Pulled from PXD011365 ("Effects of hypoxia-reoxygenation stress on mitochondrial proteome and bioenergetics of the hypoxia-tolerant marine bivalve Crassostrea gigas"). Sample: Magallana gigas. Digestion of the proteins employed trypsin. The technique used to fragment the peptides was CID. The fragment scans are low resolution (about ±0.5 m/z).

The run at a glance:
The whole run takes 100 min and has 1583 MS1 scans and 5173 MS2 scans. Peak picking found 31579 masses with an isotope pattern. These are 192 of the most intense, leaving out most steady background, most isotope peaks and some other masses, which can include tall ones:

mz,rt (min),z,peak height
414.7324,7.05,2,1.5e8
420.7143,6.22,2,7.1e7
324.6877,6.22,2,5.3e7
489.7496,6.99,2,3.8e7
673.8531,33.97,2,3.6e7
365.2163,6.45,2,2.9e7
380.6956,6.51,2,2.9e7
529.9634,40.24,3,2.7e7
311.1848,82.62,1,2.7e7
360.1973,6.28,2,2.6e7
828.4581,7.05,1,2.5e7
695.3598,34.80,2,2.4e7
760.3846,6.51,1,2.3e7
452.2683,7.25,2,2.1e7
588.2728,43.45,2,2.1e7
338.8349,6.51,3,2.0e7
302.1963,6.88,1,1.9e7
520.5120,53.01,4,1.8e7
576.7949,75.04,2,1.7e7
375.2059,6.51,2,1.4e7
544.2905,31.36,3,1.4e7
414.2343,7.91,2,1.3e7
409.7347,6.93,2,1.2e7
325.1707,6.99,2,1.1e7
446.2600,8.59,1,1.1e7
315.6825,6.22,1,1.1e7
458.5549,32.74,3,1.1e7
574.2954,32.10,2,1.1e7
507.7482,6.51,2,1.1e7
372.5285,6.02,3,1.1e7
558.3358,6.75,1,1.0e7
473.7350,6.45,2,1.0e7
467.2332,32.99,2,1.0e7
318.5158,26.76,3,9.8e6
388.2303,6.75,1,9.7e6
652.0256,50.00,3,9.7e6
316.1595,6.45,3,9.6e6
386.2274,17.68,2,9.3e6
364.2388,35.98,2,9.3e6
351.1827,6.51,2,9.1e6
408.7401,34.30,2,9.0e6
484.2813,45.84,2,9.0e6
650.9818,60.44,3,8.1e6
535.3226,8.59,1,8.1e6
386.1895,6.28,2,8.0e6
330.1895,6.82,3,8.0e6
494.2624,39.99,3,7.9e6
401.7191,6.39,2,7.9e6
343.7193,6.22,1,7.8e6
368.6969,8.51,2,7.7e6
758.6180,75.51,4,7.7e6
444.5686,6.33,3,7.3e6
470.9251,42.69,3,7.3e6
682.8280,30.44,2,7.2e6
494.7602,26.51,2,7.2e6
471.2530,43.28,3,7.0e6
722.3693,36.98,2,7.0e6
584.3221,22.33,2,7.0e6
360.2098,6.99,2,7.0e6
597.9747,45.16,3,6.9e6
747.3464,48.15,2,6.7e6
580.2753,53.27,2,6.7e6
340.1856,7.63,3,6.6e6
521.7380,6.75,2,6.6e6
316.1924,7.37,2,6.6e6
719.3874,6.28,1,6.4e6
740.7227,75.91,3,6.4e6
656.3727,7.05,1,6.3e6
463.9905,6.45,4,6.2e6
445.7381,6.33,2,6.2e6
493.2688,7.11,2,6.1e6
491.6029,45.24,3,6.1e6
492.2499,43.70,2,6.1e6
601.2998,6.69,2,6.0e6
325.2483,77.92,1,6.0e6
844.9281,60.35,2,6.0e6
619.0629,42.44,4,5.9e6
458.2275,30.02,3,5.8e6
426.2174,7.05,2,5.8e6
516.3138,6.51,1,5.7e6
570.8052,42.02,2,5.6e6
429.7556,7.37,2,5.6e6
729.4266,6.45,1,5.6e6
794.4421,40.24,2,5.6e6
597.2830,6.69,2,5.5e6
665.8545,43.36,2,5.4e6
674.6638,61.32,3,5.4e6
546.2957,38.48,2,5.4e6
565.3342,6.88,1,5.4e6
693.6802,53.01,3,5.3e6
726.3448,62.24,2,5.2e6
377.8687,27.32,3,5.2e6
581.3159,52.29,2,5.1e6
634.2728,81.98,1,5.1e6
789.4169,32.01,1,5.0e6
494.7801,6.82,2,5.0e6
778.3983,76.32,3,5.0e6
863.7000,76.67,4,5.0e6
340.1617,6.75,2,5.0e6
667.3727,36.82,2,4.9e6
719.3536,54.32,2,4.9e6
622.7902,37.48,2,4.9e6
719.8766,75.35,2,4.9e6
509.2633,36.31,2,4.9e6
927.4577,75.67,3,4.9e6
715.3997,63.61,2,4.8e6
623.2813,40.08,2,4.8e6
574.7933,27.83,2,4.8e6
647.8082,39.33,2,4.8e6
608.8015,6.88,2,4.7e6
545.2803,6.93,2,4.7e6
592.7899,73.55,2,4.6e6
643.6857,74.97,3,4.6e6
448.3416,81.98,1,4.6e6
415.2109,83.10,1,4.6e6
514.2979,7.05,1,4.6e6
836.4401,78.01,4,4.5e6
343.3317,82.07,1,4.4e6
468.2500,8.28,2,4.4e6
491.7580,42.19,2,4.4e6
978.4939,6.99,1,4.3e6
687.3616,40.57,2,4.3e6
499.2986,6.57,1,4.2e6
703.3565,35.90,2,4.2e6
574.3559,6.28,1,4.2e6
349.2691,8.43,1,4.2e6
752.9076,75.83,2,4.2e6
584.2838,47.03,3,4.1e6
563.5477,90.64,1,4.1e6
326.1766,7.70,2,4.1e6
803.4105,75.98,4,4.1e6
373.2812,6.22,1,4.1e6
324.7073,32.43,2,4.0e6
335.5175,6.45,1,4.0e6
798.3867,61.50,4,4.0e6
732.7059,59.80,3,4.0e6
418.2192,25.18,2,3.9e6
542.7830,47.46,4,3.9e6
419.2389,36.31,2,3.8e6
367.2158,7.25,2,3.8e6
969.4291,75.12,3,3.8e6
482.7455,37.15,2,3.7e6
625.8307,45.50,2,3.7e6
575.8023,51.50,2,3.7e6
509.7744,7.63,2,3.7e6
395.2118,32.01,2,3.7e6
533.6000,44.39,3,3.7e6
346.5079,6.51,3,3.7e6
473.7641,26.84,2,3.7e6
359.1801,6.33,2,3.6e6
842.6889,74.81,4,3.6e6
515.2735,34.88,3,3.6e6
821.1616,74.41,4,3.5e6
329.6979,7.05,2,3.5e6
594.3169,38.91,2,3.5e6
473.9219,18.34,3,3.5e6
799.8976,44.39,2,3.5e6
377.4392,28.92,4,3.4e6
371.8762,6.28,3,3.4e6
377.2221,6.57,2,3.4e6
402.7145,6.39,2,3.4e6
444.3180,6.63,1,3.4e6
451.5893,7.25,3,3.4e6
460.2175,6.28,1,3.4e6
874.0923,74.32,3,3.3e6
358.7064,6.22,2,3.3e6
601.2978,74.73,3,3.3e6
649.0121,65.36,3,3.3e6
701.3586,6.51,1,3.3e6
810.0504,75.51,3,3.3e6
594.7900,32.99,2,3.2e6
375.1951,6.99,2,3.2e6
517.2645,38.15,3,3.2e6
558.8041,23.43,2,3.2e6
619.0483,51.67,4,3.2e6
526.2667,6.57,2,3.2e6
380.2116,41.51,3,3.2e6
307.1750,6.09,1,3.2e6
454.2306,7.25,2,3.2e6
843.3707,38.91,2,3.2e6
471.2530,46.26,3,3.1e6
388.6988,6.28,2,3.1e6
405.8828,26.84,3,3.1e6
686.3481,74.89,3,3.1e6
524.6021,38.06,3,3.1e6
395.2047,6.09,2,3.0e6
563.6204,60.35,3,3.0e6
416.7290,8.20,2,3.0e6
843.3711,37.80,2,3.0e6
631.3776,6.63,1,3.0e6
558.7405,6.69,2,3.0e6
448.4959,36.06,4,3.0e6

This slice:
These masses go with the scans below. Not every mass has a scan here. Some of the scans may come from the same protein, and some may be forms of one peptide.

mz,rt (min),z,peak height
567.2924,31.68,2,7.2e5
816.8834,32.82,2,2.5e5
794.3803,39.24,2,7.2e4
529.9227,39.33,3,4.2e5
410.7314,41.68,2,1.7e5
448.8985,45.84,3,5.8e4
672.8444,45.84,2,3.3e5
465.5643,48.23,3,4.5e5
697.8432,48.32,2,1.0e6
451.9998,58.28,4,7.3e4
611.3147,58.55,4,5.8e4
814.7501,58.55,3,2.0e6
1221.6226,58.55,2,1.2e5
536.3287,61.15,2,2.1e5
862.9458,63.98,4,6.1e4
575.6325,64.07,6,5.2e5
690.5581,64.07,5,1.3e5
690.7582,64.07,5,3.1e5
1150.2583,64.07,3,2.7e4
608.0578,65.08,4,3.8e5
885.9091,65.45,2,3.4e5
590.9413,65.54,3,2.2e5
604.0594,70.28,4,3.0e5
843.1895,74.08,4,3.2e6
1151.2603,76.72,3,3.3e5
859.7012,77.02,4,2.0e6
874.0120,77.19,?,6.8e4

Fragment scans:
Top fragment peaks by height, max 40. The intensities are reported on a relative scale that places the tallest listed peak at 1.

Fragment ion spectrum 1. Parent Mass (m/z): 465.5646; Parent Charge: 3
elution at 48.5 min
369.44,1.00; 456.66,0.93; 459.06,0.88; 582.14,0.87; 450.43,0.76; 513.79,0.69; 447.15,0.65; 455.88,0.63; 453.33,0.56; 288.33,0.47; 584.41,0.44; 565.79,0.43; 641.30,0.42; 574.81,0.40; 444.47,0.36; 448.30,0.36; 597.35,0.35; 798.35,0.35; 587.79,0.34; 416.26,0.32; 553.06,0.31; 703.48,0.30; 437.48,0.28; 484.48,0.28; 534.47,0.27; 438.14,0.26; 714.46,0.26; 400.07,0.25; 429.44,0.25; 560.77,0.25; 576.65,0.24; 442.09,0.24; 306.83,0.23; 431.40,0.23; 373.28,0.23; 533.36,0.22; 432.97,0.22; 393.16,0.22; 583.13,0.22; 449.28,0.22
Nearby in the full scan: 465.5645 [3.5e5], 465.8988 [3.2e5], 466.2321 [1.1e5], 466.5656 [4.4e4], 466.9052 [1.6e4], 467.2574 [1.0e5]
Best candidate: FVGLM(+15.99)SM(+15.99)IDPPR
Probability: 0.90
From: Sodium/potassium-transporting ATPase subunit alpha (CGI_10005591, K1R0L4, Magallana gigas)
Labelled peaks:
- 369.44: y3
- 400.07: b7 2+
- 416.26: y7 2+
- 456.66: b8 2+
- 484.48: y4
- 513.79: b9 2+
- 574.81: y10 2+
- 597.35: y5
- 798.35: b7

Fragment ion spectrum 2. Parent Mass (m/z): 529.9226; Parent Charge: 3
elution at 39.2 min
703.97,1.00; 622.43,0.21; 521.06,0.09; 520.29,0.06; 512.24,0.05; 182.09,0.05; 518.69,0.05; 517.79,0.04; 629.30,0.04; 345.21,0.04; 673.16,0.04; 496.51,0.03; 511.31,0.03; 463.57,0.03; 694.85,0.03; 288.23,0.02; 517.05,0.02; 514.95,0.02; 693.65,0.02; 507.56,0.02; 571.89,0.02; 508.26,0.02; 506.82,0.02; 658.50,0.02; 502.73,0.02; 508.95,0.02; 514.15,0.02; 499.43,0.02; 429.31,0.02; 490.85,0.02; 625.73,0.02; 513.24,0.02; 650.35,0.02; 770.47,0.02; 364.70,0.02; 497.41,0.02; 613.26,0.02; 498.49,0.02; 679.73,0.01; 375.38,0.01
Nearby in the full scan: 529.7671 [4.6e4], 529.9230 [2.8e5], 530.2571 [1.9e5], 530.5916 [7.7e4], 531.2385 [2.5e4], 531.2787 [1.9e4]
Best candidate: RNPGGFVERETYY
Probability: 0.99
From: Sodium/potassium-transporting ATPase subunit alpha (CGI_10005591, K1R0L4, Magallana gigas)
Labelled peaks:
- 182.09: y1
- 345.21: y2
- 507.56: b9 2+
- 571.89: b10 2+
- 622.43: b11 2+
- 629.30: b6
- 694.85: b12-H2O 2+
- 703.97: b12 2+

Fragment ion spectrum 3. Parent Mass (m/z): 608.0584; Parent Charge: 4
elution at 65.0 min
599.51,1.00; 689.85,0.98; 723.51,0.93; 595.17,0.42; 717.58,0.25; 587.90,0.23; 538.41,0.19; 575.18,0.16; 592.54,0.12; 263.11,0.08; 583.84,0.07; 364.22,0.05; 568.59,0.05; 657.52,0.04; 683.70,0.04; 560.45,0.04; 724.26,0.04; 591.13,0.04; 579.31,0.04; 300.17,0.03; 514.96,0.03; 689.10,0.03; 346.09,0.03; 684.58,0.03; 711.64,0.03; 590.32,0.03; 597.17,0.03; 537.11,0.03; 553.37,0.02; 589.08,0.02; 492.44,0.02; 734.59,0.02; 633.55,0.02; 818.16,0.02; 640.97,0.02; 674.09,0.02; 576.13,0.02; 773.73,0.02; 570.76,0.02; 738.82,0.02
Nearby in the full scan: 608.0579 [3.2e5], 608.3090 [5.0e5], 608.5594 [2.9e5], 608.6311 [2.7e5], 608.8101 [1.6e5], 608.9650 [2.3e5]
Best candidate: DM(+15.99)TPAQIDEVLKNHSEIVFAR
Probability: 0.99
From: Sodium/potassium-transporting ATPase subunit alpha (CGI_10005591, K1R0L4, Magallana gigas)
Labelled peaks:
- 263.11: b2
- 346.09: b3-H2O
- 364.22: b3
- 492.44: y4
- 689.85: y18 3+
- 723.51: y19 3+
- 734.59: y6

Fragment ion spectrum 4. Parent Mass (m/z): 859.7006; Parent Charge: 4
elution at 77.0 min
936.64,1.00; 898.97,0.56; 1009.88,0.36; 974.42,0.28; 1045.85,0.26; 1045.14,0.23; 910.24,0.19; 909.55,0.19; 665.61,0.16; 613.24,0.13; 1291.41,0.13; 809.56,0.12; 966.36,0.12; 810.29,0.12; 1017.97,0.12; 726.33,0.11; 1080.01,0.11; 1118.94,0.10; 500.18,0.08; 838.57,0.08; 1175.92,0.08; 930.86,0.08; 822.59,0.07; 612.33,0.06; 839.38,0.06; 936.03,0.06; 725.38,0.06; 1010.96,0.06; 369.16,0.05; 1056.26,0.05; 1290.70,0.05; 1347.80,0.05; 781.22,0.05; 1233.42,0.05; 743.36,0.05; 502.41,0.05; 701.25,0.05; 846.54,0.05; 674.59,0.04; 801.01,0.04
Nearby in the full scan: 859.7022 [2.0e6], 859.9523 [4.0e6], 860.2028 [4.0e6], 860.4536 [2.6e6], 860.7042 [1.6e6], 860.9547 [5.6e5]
Best candidate: QAADMILLDDNFASIVTGVEEGRLIFDNLKK
Probability: 0.99
From: Sodium/potassium-transporting ATPase subunit alpha (CGI_10005591, K1R0L4, Magallana gigas)
Labelled peaks:
- 369.16: b4-NH3
- 500.18: b5-NH3
- 502.41: y4
- 612.33: b6-H2O
- 613.24: b6-NH3
- 725.38: b7-H2O
- 726.33: b7-NH3
- 743.36: b7
- 781.22: y13 2+
- 801.01: b15-H2O 2+
- 809.56: y14 2+
- 810.29: b15 2+
- 822.59: y22 3+
- 838.57: b8-H2O
- 898.97: y24 3+
- 909.55: y16 2+
- 910.24: b17 2+
- 936.64: y25 3+
- 966.36: y17 2+
- 1009.88: y18 2+
- 1017.97: y27 3+
- 1045.14: y19 2+
- 1080.01: y29 3+
- 1118.94: y20 2+
- 1175.92: y21 2+
- 1233.42: y22 2+
- 1290.70: y23 2+

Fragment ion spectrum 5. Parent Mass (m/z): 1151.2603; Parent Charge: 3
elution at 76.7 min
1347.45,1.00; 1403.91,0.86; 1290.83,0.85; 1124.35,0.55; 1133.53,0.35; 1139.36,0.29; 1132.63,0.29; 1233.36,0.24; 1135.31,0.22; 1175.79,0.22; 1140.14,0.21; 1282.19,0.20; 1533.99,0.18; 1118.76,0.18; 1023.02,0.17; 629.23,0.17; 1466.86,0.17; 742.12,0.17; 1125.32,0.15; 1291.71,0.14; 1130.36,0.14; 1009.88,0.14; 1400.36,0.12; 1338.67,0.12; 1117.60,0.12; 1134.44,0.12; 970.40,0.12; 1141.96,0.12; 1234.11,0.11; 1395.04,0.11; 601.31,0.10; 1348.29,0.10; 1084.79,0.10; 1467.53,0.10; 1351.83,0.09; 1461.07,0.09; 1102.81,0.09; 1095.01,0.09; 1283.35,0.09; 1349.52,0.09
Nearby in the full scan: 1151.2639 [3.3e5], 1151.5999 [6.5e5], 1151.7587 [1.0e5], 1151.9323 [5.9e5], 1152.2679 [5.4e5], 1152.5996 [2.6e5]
Relative to scan 4, the neutral mass is about 15.99 Da heavier. Recurring here: that scan's y18 2+, y20 2+, y21 2+, y22 2+ and y23 2+. Moved by the same mass, divided by the ion's charge: that scan's y27 3+ to 1023.02.
Best candidate: QAADM(+15.99)ILLDDNFASIVTGVEEGRLIFDNLKK
Probability: 0.90
From: Sodium/potassium-transporting ATPase subunit alpha (CGI_10005591, K1R0L4, Magallana gigas)
Labelled peaks:
- 629.23: b6-NH3
- 970.40: b9-NH3
- 1009.88: y18 2+
- 1023.02: y27 3+
- 1118.76: y20 2+
- 1175.79: y21 2+
- 1233.36: y22 2+
- 1290.83: y23 2+
- 1347.45: y24 2+
- 1403.91: y25 2+
- 1466.86: b27-H2O 2+
- 1533.99: y27 2+

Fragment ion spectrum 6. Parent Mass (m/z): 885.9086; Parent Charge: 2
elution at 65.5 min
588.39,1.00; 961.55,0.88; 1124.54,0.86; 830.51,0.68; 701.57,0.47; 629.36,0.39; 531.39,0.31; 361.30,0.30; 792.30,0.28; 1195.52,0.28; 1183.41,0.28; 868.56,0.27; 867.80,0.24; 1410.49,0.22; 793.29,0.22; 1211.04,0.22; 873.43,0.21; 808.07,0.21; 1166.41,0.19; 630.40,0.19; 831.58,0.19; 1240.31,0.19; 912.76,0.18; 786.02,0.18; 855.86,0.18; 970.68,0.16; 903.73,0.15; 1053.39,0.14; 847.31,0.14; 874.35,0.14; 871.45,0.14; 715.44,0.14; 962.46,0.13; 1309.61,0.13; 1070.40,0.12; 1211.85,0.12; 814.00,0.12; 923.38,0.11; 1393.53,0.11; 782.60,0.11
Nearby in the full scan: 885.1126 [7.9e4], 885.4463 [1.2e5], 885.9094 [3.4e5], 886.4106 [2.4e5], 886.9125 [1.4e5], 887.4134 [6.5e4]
Best candidate: EAFNNAYMELGGLGER
Probability: 0.99
From: Sodium/potassium-transporting ATPase subunit alpha (CGI_10005591, K1R0L4, Magallana gigas)
Labelled peaks:
- 361.30: y3
- 531.39: y5
- 588.39: y6
- 629.36: b6-H2O
- 701.57: y7
- 786.02: y14 2+
- 792.30: b7-H2O
- 830.51: y8
- 831.58: y8 isotope
- 923.38: b8-H2O
- 961.55: y9
- 962.46: y9 isotope
- 1053.39: b9-NH3
- 1070.40: b9
- 1124.54: y10
- 1166.41: b10-NH3
- 1183.41: b10
- 1195.52: y11
- 1309.61: y12
- 1393.53: b13-NH3
- 1410.49: b13

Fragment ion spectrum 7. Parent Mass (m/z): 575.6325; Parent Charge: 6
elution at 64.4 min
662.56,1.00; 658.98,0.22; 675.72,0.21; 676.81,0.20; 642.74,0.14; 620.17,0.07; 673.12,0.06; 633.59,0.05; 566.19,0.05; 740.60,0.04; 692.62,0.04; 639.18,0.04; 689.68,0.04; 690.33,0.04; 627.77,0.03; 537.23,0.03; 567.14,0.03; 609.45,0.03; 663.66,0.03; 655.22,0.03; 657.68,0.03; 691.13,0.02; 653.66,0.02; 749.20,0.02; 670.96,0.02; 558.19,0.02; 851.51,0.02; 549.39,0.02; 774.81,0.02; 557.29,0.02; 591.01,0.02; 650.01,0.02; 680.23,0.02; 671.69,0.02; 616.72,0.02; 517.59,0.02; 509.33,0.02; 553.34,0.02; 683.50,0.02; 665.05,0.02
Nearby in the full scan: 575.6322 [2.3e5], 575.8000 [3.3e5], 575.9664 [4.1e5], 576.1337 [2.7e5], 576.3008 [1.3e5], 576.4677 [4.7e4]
Best candidate: AAVIHGSDLRDM(+15.99)TPAQIDEVLKNHSEIVFAR
Probability: 0.90
From: Sodium/potassium-transporting ATPase subunit alpha (CGI_10005591, K1R0L4, Magallana gigas)
Labelled peaks:
- 549.39: b6

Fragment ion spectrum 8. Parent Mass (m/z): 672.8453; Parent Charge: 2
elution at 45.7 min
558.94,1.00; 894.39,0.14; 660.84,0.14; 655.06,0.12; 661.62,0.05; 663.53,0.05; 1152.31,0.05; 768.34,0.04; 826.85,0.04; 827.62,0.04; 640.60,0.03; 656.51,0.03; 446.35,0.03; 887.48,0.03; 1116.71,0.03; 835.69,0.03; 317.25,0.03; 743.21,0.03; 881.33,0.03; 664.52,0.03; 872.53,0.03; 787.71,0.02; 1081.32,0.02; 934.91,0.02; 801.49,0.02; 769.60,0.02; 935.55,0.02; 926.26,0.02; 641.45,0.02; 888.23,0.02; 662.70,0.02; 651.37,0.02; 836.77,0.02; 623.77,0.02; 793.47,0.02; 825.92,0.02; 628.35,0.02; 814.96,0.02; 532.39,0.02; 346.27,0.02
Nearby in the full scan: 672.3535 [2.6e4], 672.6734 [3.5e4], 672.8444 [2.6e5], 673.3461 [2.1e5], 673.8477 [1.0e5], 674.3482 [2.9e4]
Best candidate: EVPM(+15.99)AEIIEAAR
Probability: 0.99
From: Multidrug resistance protein 1 (A0A8W8MIK6, Magallana gigas)
Labelled peaks:
- 317.25: y3
- 446.35: y4
- 558.94: y10 2+
- 768.34: b7-H2O
- 801.49: y7
- 872.53: y8
- 1116.71: y10

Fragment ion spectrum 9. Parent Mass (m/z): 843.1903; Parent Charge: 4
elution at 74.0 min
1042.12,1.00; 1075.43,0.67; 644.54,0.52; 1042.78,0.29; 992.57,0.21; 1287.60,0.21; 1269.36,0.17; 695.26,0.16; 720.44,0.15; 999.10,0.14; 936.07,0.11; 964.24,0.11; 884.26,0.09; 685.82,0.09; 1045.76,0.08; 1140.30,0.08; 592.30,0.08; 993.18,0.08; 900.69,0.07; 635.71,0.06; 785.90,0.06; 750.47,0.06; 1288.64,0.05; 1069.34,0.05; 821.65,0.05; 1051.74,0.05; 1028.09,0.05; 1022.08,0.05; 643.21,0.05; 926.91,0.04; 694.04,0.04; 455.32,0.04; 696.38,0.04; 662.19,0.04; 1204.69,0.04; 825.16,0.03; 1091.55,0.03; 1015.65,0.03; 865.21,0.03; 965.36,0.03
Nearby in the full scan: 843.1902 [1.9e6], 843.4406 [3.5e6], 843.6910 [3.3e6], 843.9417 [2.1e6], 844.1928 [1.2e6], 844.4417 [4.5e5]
Best candidate: GVGIISEGSKTIEDIAAERGVPVEEIQDTSAAK
Probability: 0.99
From: Sodium/potassium-transporting ATPase subunit alpha (CGI_10005591, K1R0L4, Magallana gigas)
Labelled peaks:
- 592.30: y6
- 644.54: y12 2+
- 695.26: b21 3+ or b8-H2O
- 720.44: y7
- 750.47: b15 2+
- 785.90: b16 2+
- 821.65: b17 2+
- 865.21: y16 2+
- 884.26: b26 3+
- 936.07: y18 2+
- 964.24: b19 2+
- 992.57: y19 2+ or b20 2+
- 999.10: b29 3+
- 1042.12: b21 2+
- 1075.43: b32 3+
- 1091.55: y10
- 1140.30: b23 2+
- 1204.69: b24 2+
- 1269.36: b25 2+
- 1287.60: y12
- 1288.64: y12 isotope

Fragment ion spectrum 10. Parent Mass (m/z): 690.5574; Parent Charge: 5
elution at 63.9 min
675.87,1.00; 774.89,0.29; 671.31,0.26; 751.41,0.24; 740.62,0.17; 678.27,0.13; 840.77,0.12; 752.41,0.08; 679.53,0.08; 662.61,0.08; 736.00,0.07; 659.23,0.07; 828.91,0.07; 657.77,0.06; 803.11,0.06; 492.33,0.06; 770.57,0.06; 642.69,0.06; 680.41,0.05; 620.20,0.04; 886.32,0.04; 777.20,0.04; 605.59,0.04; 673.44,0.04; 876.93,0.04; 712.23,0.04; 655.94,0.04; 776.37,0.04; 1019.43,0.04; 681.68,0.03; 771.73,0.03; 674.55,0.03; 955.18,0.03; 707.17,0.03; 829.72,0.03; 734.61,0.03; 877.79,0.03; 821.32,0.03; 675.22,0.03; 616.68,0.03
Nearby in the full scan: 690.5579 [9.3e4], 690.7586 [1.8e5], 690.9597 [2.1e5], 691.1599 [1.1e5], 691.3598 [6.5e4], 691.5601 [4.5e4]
Best candidate: AAVIHGSDLRDM(+15.99)TPAQIDEVLKNHSEIVFAR
Probability: 0.90
From: Sodium/potassium-transporting ATPase subunit alpha (CGI_10005591, K1R0L4, Magallana gigas)
Labelled peaks:
- 751.41: b8
- 752.41: b8 isotope
- 840.77: b16 2+

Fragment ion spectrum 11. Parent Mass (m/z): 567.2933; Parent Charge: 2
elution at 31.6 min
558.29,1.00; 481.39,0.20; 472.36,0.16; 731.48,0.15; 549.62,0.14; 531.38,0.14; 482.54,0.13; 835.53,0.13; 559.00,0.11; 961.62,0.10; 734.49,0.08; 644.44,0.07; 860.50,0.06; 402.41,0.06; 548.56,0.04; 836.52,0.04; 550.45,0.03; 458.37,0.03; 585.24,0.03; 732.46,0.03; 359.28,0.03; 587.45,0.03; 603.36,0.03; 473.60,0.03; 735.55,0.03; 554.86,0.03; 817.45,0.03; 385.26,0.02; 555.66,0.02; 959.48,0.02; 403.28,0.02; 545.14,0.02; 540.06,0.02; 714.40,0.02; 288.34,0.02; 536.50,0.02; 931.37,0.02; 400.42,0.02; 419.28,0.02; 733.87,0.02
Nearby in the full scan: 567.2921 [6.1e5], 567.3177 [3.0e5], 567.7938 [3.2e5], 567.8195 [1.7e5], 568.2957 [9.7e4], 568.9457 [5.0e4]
Best candidate: TATESIENIR
Probability: 0.99
From: Multidrug resistance protein 1 (A0A8W8MIK6, Magallana gigas)
Labelled peaks:
- 288.34: y2
- 402.41: y3
- 403.28: b4
- 472.36: b5-H2O or y8-H2O 2+
- 481.39: y8 2+
- 531.38: y4
- 558.29: precursor-H2O 2+
- 603.36: b6
- 644.44: y5
- 731.48: y6
- 732.46: b7
- 860.50: y7
- 959.48: b9
- 961.62: y8

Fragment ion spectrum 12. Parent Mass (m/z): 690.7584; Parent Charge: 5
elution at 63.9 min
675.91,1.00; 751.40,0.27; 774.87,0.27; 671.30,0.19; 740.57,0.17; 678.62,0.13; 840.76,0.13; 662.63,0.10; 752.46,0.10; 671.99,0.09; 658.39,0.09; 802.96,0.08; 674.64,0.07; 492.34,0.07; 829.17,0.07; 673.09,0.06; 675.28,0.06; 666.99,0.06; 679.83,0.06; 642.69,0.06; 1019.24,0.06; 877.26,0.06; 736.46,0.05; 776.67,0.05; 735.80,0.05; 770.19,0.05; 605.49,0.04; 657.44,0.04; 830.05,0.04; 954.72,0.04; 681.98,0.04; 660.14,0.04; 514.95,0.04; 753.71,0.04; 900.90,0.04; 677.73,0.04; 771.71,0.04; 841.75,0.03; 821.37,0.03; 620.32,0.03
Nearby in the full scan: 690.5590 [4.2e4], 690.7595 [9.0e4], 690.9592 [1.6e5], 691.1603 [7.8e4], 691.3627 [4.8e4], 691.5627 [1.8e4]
Best candidate: AAVIHGSDLRDM(+15.99)TPAQIDEVLKNHSEIVFAR as its M+1 isotope
Probability: 0.75
Alternatives: AAVIHGSDLRDMTP(+15.99)AQIDEVLKNHSEIVFAR as its M+1 isotope [0.10]
From: Sodium/potassium-transporting ATPase subunit alpha (CGI_10005591, K1R0L4, Magallana gigas)
Labelled peaks under the best match:
- 605.49: y5
- 751.40: b8
- 752.46: b8 isotope
- 776.67: b15 2+
- 821.37: y7
- 840.76: b16 2+
- 954.72: b18 2+
- 1019.24: b19 2+

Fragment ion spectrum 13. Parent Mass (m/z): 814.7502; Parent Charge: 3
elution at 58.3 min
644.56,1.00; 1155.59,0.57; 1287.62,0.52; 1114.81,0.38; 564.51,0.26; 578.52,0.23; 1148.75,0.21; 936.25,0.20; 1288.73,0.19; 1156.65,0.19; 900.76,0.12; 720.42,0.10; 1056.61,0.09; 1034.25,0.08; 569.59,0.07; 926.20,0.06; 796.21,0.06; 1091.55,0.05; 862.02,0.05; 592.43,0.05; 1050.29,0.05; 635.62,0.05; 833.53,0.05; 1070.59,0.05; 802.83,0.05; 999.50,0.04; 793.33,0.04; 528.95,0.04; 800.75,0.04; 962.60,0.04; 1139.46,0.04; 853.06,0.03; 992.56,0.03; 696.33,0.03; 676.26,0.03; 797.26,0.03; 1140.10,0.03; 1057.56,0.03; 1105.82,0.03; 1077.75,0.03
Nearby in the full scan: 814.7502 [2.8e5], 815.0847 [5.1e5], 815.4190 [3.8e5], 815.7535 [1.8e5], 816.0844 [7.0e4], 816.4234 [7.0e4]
Against scan 9, the neutral mass is about 927.50 Da lighter. The peaks in common include that scan's y6, y7, y10, y12, y12 2+ and y18 2+. Moved by the same mass, divided by the ion's charge: scan 9's b21 2+ to 578.52 (b11 2+ here).
Best candidate: TIEDIAAERGVPVEEIQDTSAAK
Probability: 0.99
From: Sodium/potassium-transporting ATPase subunit alpha (CGI_10005591, K1R0L4, Magallana gigas)
Labelled peaks:
- 528.95: b10 2+
- 578.52: b11 2+
- 592.43: y6
- 644.56: y12 2+
- 696.33: b7-H2O
- 720.42: y7
- 800.75: y15 2+
- 833.53: y8
- 853.06: b16-H2O 2+
- 862.02: b16 2+
- 900.76: y17 2+
- 926.20: b17 2+
- 936.25: y18 2+
- 962.60: y9
- 992.56: y19 2+
- 999.50: b9
- 1034.25: b19 2+
- 1050.29: y20 2+
- 1056.61: b10
- 1057.56: b10 isotope
- 1077.75: b20 2+
- 1091.55: y10
- 1114.81: y21 2+
- 1148.75: b22 2+
- 1155.59: b11
- 1156.65: b11 isotope
- 1287.62: y12
- 1288.73: y12 isotope

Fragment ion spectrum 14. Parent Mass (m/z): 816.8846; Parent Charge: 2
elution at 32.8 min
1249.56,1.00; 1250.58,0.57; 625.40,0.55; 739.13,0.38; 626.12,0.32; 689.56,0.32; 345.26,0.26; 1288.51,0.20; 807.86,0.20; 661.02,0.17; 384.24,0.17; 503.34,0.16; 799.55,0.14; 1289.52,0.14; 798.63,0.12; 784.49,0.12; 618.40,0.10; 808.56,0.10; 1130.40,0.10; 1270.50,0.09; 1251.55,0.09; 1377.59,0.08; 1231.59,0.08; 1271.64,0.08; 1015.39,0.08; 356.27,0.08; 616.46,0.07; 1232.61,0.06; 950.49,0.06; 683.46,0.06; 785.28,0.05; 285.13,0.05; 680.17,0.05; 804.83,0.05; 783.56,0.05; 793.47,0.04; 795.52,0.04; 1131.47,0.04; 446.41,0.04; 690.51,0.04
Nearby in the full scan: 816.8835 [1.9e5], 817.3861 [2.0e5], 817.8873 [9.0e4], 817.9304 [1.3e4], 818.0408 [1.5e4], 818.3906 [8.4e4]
Best candidate: GVVGAP(+15.99)GEQGFDGTP(+15.99)GR
Probability: 0.70
From: Collagen alpha-1(IV) chain (CGI_10018039, K1R1A5, Magallana gigas), if the peptide is right
Labelled peaks:
- 285.13: a4
- 345.26: y3
- 356.27: a5
- 384.24: b5
- 446.41: y4
- 503.34: y5
- 616.46: y12-H2O 2+
- 618.40: y6
- 625.40: y12 2+
- 661.02: y13 2+
- 683.46: b8
- 689.56: y14 2+
- 739.13: y15 2+
- 783.56: a9
- 793.47: b9-H2O
- 807.86: precursor-H2O 2+
- 950.49: y9
- 1015.39: b11
- 1130.40: b12
- 1131.47: b12 isotope
- 1231.59: y12-H2O
- 1249.56: y12
- 1250.58: y12 isotope
- 1270.50: b14-H2O
- 1288.51: b14
- 1289.52: b14 isotope
- 1377.59: y14

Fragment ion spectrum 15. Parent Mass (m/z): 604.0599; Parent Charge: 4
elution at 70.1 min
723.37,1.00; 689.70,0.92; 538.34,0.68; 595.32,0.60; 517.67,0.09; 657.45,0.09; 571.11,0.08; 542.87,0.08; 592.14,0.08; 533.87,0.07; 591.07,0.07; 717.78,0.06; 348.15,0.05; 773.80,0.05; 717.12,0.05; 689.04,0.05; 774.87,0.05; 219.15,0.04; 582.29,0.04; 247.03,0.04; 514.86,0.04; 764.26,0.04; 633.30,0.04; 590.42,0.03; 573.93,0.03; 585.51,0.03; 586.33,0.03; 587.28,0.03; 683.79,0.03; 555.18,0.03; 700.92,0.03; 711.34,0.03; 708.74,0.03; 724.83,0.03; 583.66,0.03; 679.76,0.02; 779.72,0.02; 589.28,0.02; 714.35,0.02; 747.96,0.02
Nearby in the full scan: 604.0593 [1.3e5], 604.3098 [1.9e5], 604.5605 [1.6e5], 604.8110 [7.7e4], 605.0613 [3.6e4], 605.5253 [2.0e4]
Compared with scan 3, the neutral mass is about 15.99 Da lighter. Recurring here: that scan's y18 3+. Moved by the same mass: that scan's b2 to 247.03, b3 to 348.15.
Best candidate: DMTPAQIDEVLKNHSEIVFAR
Probability: 0.75
From: Sodium/potassium-transporting ATPase subunit alpha (CGI_10005591, K1R0L4, Magallana gigas), if the peptide is right
Labelled peaks:
- 219.15: a2
- 247.03: b2
- 348.15: b3
- 657.45: y11 2+
- 689.70: y18 3+
- 723.37: y19 3+ or b19 3+

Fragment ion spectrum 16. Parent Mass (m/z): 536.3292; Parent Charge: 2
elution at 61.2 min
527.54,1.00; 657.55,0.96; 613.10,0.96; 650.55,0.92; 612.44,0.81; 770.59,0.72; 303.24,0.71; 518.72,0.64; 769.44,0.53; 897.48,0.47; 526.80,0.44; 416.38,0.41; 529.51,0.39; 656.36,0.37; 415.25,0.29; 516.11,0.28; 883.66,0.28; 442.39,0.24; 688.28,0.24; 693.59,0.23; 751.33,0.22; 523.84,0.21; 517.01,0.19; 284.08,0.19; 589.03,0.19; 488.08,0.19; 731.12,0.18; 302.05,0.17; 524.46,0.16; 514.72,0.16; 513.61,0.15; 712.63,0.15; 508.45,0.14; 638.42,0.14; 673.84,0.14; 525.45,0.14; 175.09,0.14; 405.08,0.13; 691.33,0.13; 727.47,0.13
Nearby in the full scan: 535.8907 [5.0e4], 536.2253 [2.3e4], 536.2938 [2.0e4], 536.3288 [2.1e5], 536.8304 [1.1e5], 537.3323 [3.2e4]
Best candidate: STIIQLLQR
Probability: 0.99
From: Multidrug resistance protein 1 (A0A8W8MIK6, Magallana gigas)
Labelled peaks:
- 175.09: y1
- 284.08: b3-H2O
- 302.05: b3
- 303.24: y2
- 415.25: b4
- 416.38: y3
- 442.39: y7 2+
- 527.54: precursor-H2O 2+
- 529.51: y4
- 638.42: b6-H2O
- 656.36: b6
- 657.55: y5
- 769.44: b7
- 770.59: y6
- 883.66: y7
- 897.48: b8

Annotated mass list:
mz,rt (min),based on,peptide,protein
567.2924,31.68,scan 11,TATESIENIR,Multidrug resistance protein 1 (A0A8W8MIK6)
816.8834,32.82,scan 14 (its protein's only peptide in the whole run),GVVGAP(+15.99)GEQGFDGTP(+15.99)GR (uncertain),"Collagen alpha-1(IV) chain (K1R1A5), if the peptide is right (rests on one peptide)"
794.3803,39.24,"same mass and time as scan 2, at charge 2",RNPGGFVERETYY,Sodium/potassium-transporting ATPase subunit alpha (K1R0L4)
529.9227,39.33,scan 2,RNPGGFVERETYY,Sodium/potassium-transporting ATPase subunit alpha (K1R0L4)
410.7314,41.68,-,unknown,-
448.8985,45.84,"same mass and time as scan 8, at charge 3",EVPM(+15.99)AEIIEAAR,Multidrug resistance protein 1 (A0A8W8MIK6)
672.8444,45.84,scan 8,EVPM(+15.99)AEIIEAAR,Multidrug resistance protein 1 (A0A8W8MIK6)
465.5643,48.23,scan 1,FVGLM(+15.99)SM(+15.99)IDPPR,Sodium/potassium-transporting ATPase subunit alpha (K1R0L4)
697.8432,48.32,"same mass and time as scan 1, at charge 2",FVGLM(+15.99)SM(+15.99)IDPPR,Sodium/potassium-transporting ATPase subunit alpha (K1R0L4)
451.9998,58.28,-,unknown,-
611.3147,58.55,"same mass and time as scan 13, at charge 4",TIEDIAAERGVPVEEIQDTSAAK,Sodium/potassium-transporting ATPase subunit alpha (K1R0L4)
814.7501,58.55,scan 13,TIEDIAAERGVPVEEIQDTSAAK,Sodium/potassium-transporting ATPase subunit alpha (K1R0L4)
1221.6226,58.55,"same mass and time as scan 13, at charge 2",TIEDIAAERGVPVEEIQDTSAAK,Sodium/potassium-transporting ATPase subunit alpha (K1R0L4)
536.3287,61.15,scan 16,STIIQLLQR,Multidrug resistance protein 1 (A0A8W8MIK6)
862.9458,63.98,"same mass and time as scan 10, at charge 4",AAVIHGSDLRDM(+15.99)TPAQIDEVLKNHSEIVFAR,Sodium/potassium-transporting ATPase subunit alpha (K1R0L4)
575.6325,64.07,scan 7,AAVIHGSDLRDM(+15.99)TPAQIDEVLKNHSEIVFAR,Sodium/potassium-transporting ATPase subunit alpha (K1R0L4)
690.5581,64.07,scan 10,AAVIHGSDLRDM(+15.99)TPAQIDEVLKNHSEIVFAR,Sodium/potassium-transporting ATPase subunit alpha (K1R0L4)
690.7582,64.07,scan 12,AAVIHGSDLRDM(+15.99)TPAQIDEVLKNHSEIVFAR as its M+1 isotope (site uncertain),Sodium/potassium-transporting ATPase subunit alpha (K1R0L4)
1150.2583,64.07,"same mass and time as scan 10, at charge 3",AAVIHGSDLRDM(+15.99)TPAQIDEVLKNHSEIVFAR,Sodium/potassium-transporting ATPase subunit alpha (K1R0L4)
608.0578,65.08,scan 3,DM(+15.99)TPAQIDEVLKNHSEIVFAR,Sodium/potassium-transporting ATPase subunit alpha (K1R0L4)
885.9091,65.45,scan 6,EAFNNAYMELGGLGER,Sodium/potassium-transporting ATPase subunit alpha (K1R0L4)
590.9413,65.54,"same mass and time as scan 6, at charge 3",EAFNNAYMELGGLGER,Sodium/potassium-transporting ATPase subunit alpha (K1R0L4)
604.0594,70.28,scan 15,DMTPAQIDEVLKNHSEIVFAR (uncertain),"Sodium/potassium-transporting ATPase subunit alpha (K1R0L4), if the peptide is right"
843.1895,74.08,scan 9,GVGIISEGSKTIEDIAAERGVPVEEIQDTSAAK,Sodium/potassium-transporting ATPase subunit alpha (K1R0L4)
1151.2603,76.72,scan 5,QAADM(+15.99)ILLDDNFASIVTGVEEGRLIFDNLKK,Sodium/potassium-transporting ATPase subunit alpha (K1R0L4)
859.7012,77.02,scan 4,QAADMILLDDNFASIVTGVEEGRLIFDNLKK,Sodium/potassium-transporting ATPase subunit alpha (K1R0L4)
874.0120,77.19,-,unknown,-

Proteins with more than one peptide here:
- Scans 1, 2, 3, 4, 5, 6, 7, 9, 10, 12 and 13: 8 peptides of Sodium/potassium-transporting ATPase subunit alpha (CGI_10005591, K1R0L4, Magallana gigas). These scans cover residues 562-577, 611-622, 656-719, 771-801 and 1038-1050 of its 1050 residues. Scan 15 may belong here too.
- Scans 8, 11 and 16: 3 peptides of Multidrug resistance protein 1 (A0A8W8MIK6, Magallana gigas). These scans cover residues 517-525, 986-995 and 1229-1240 of its 1370 residues.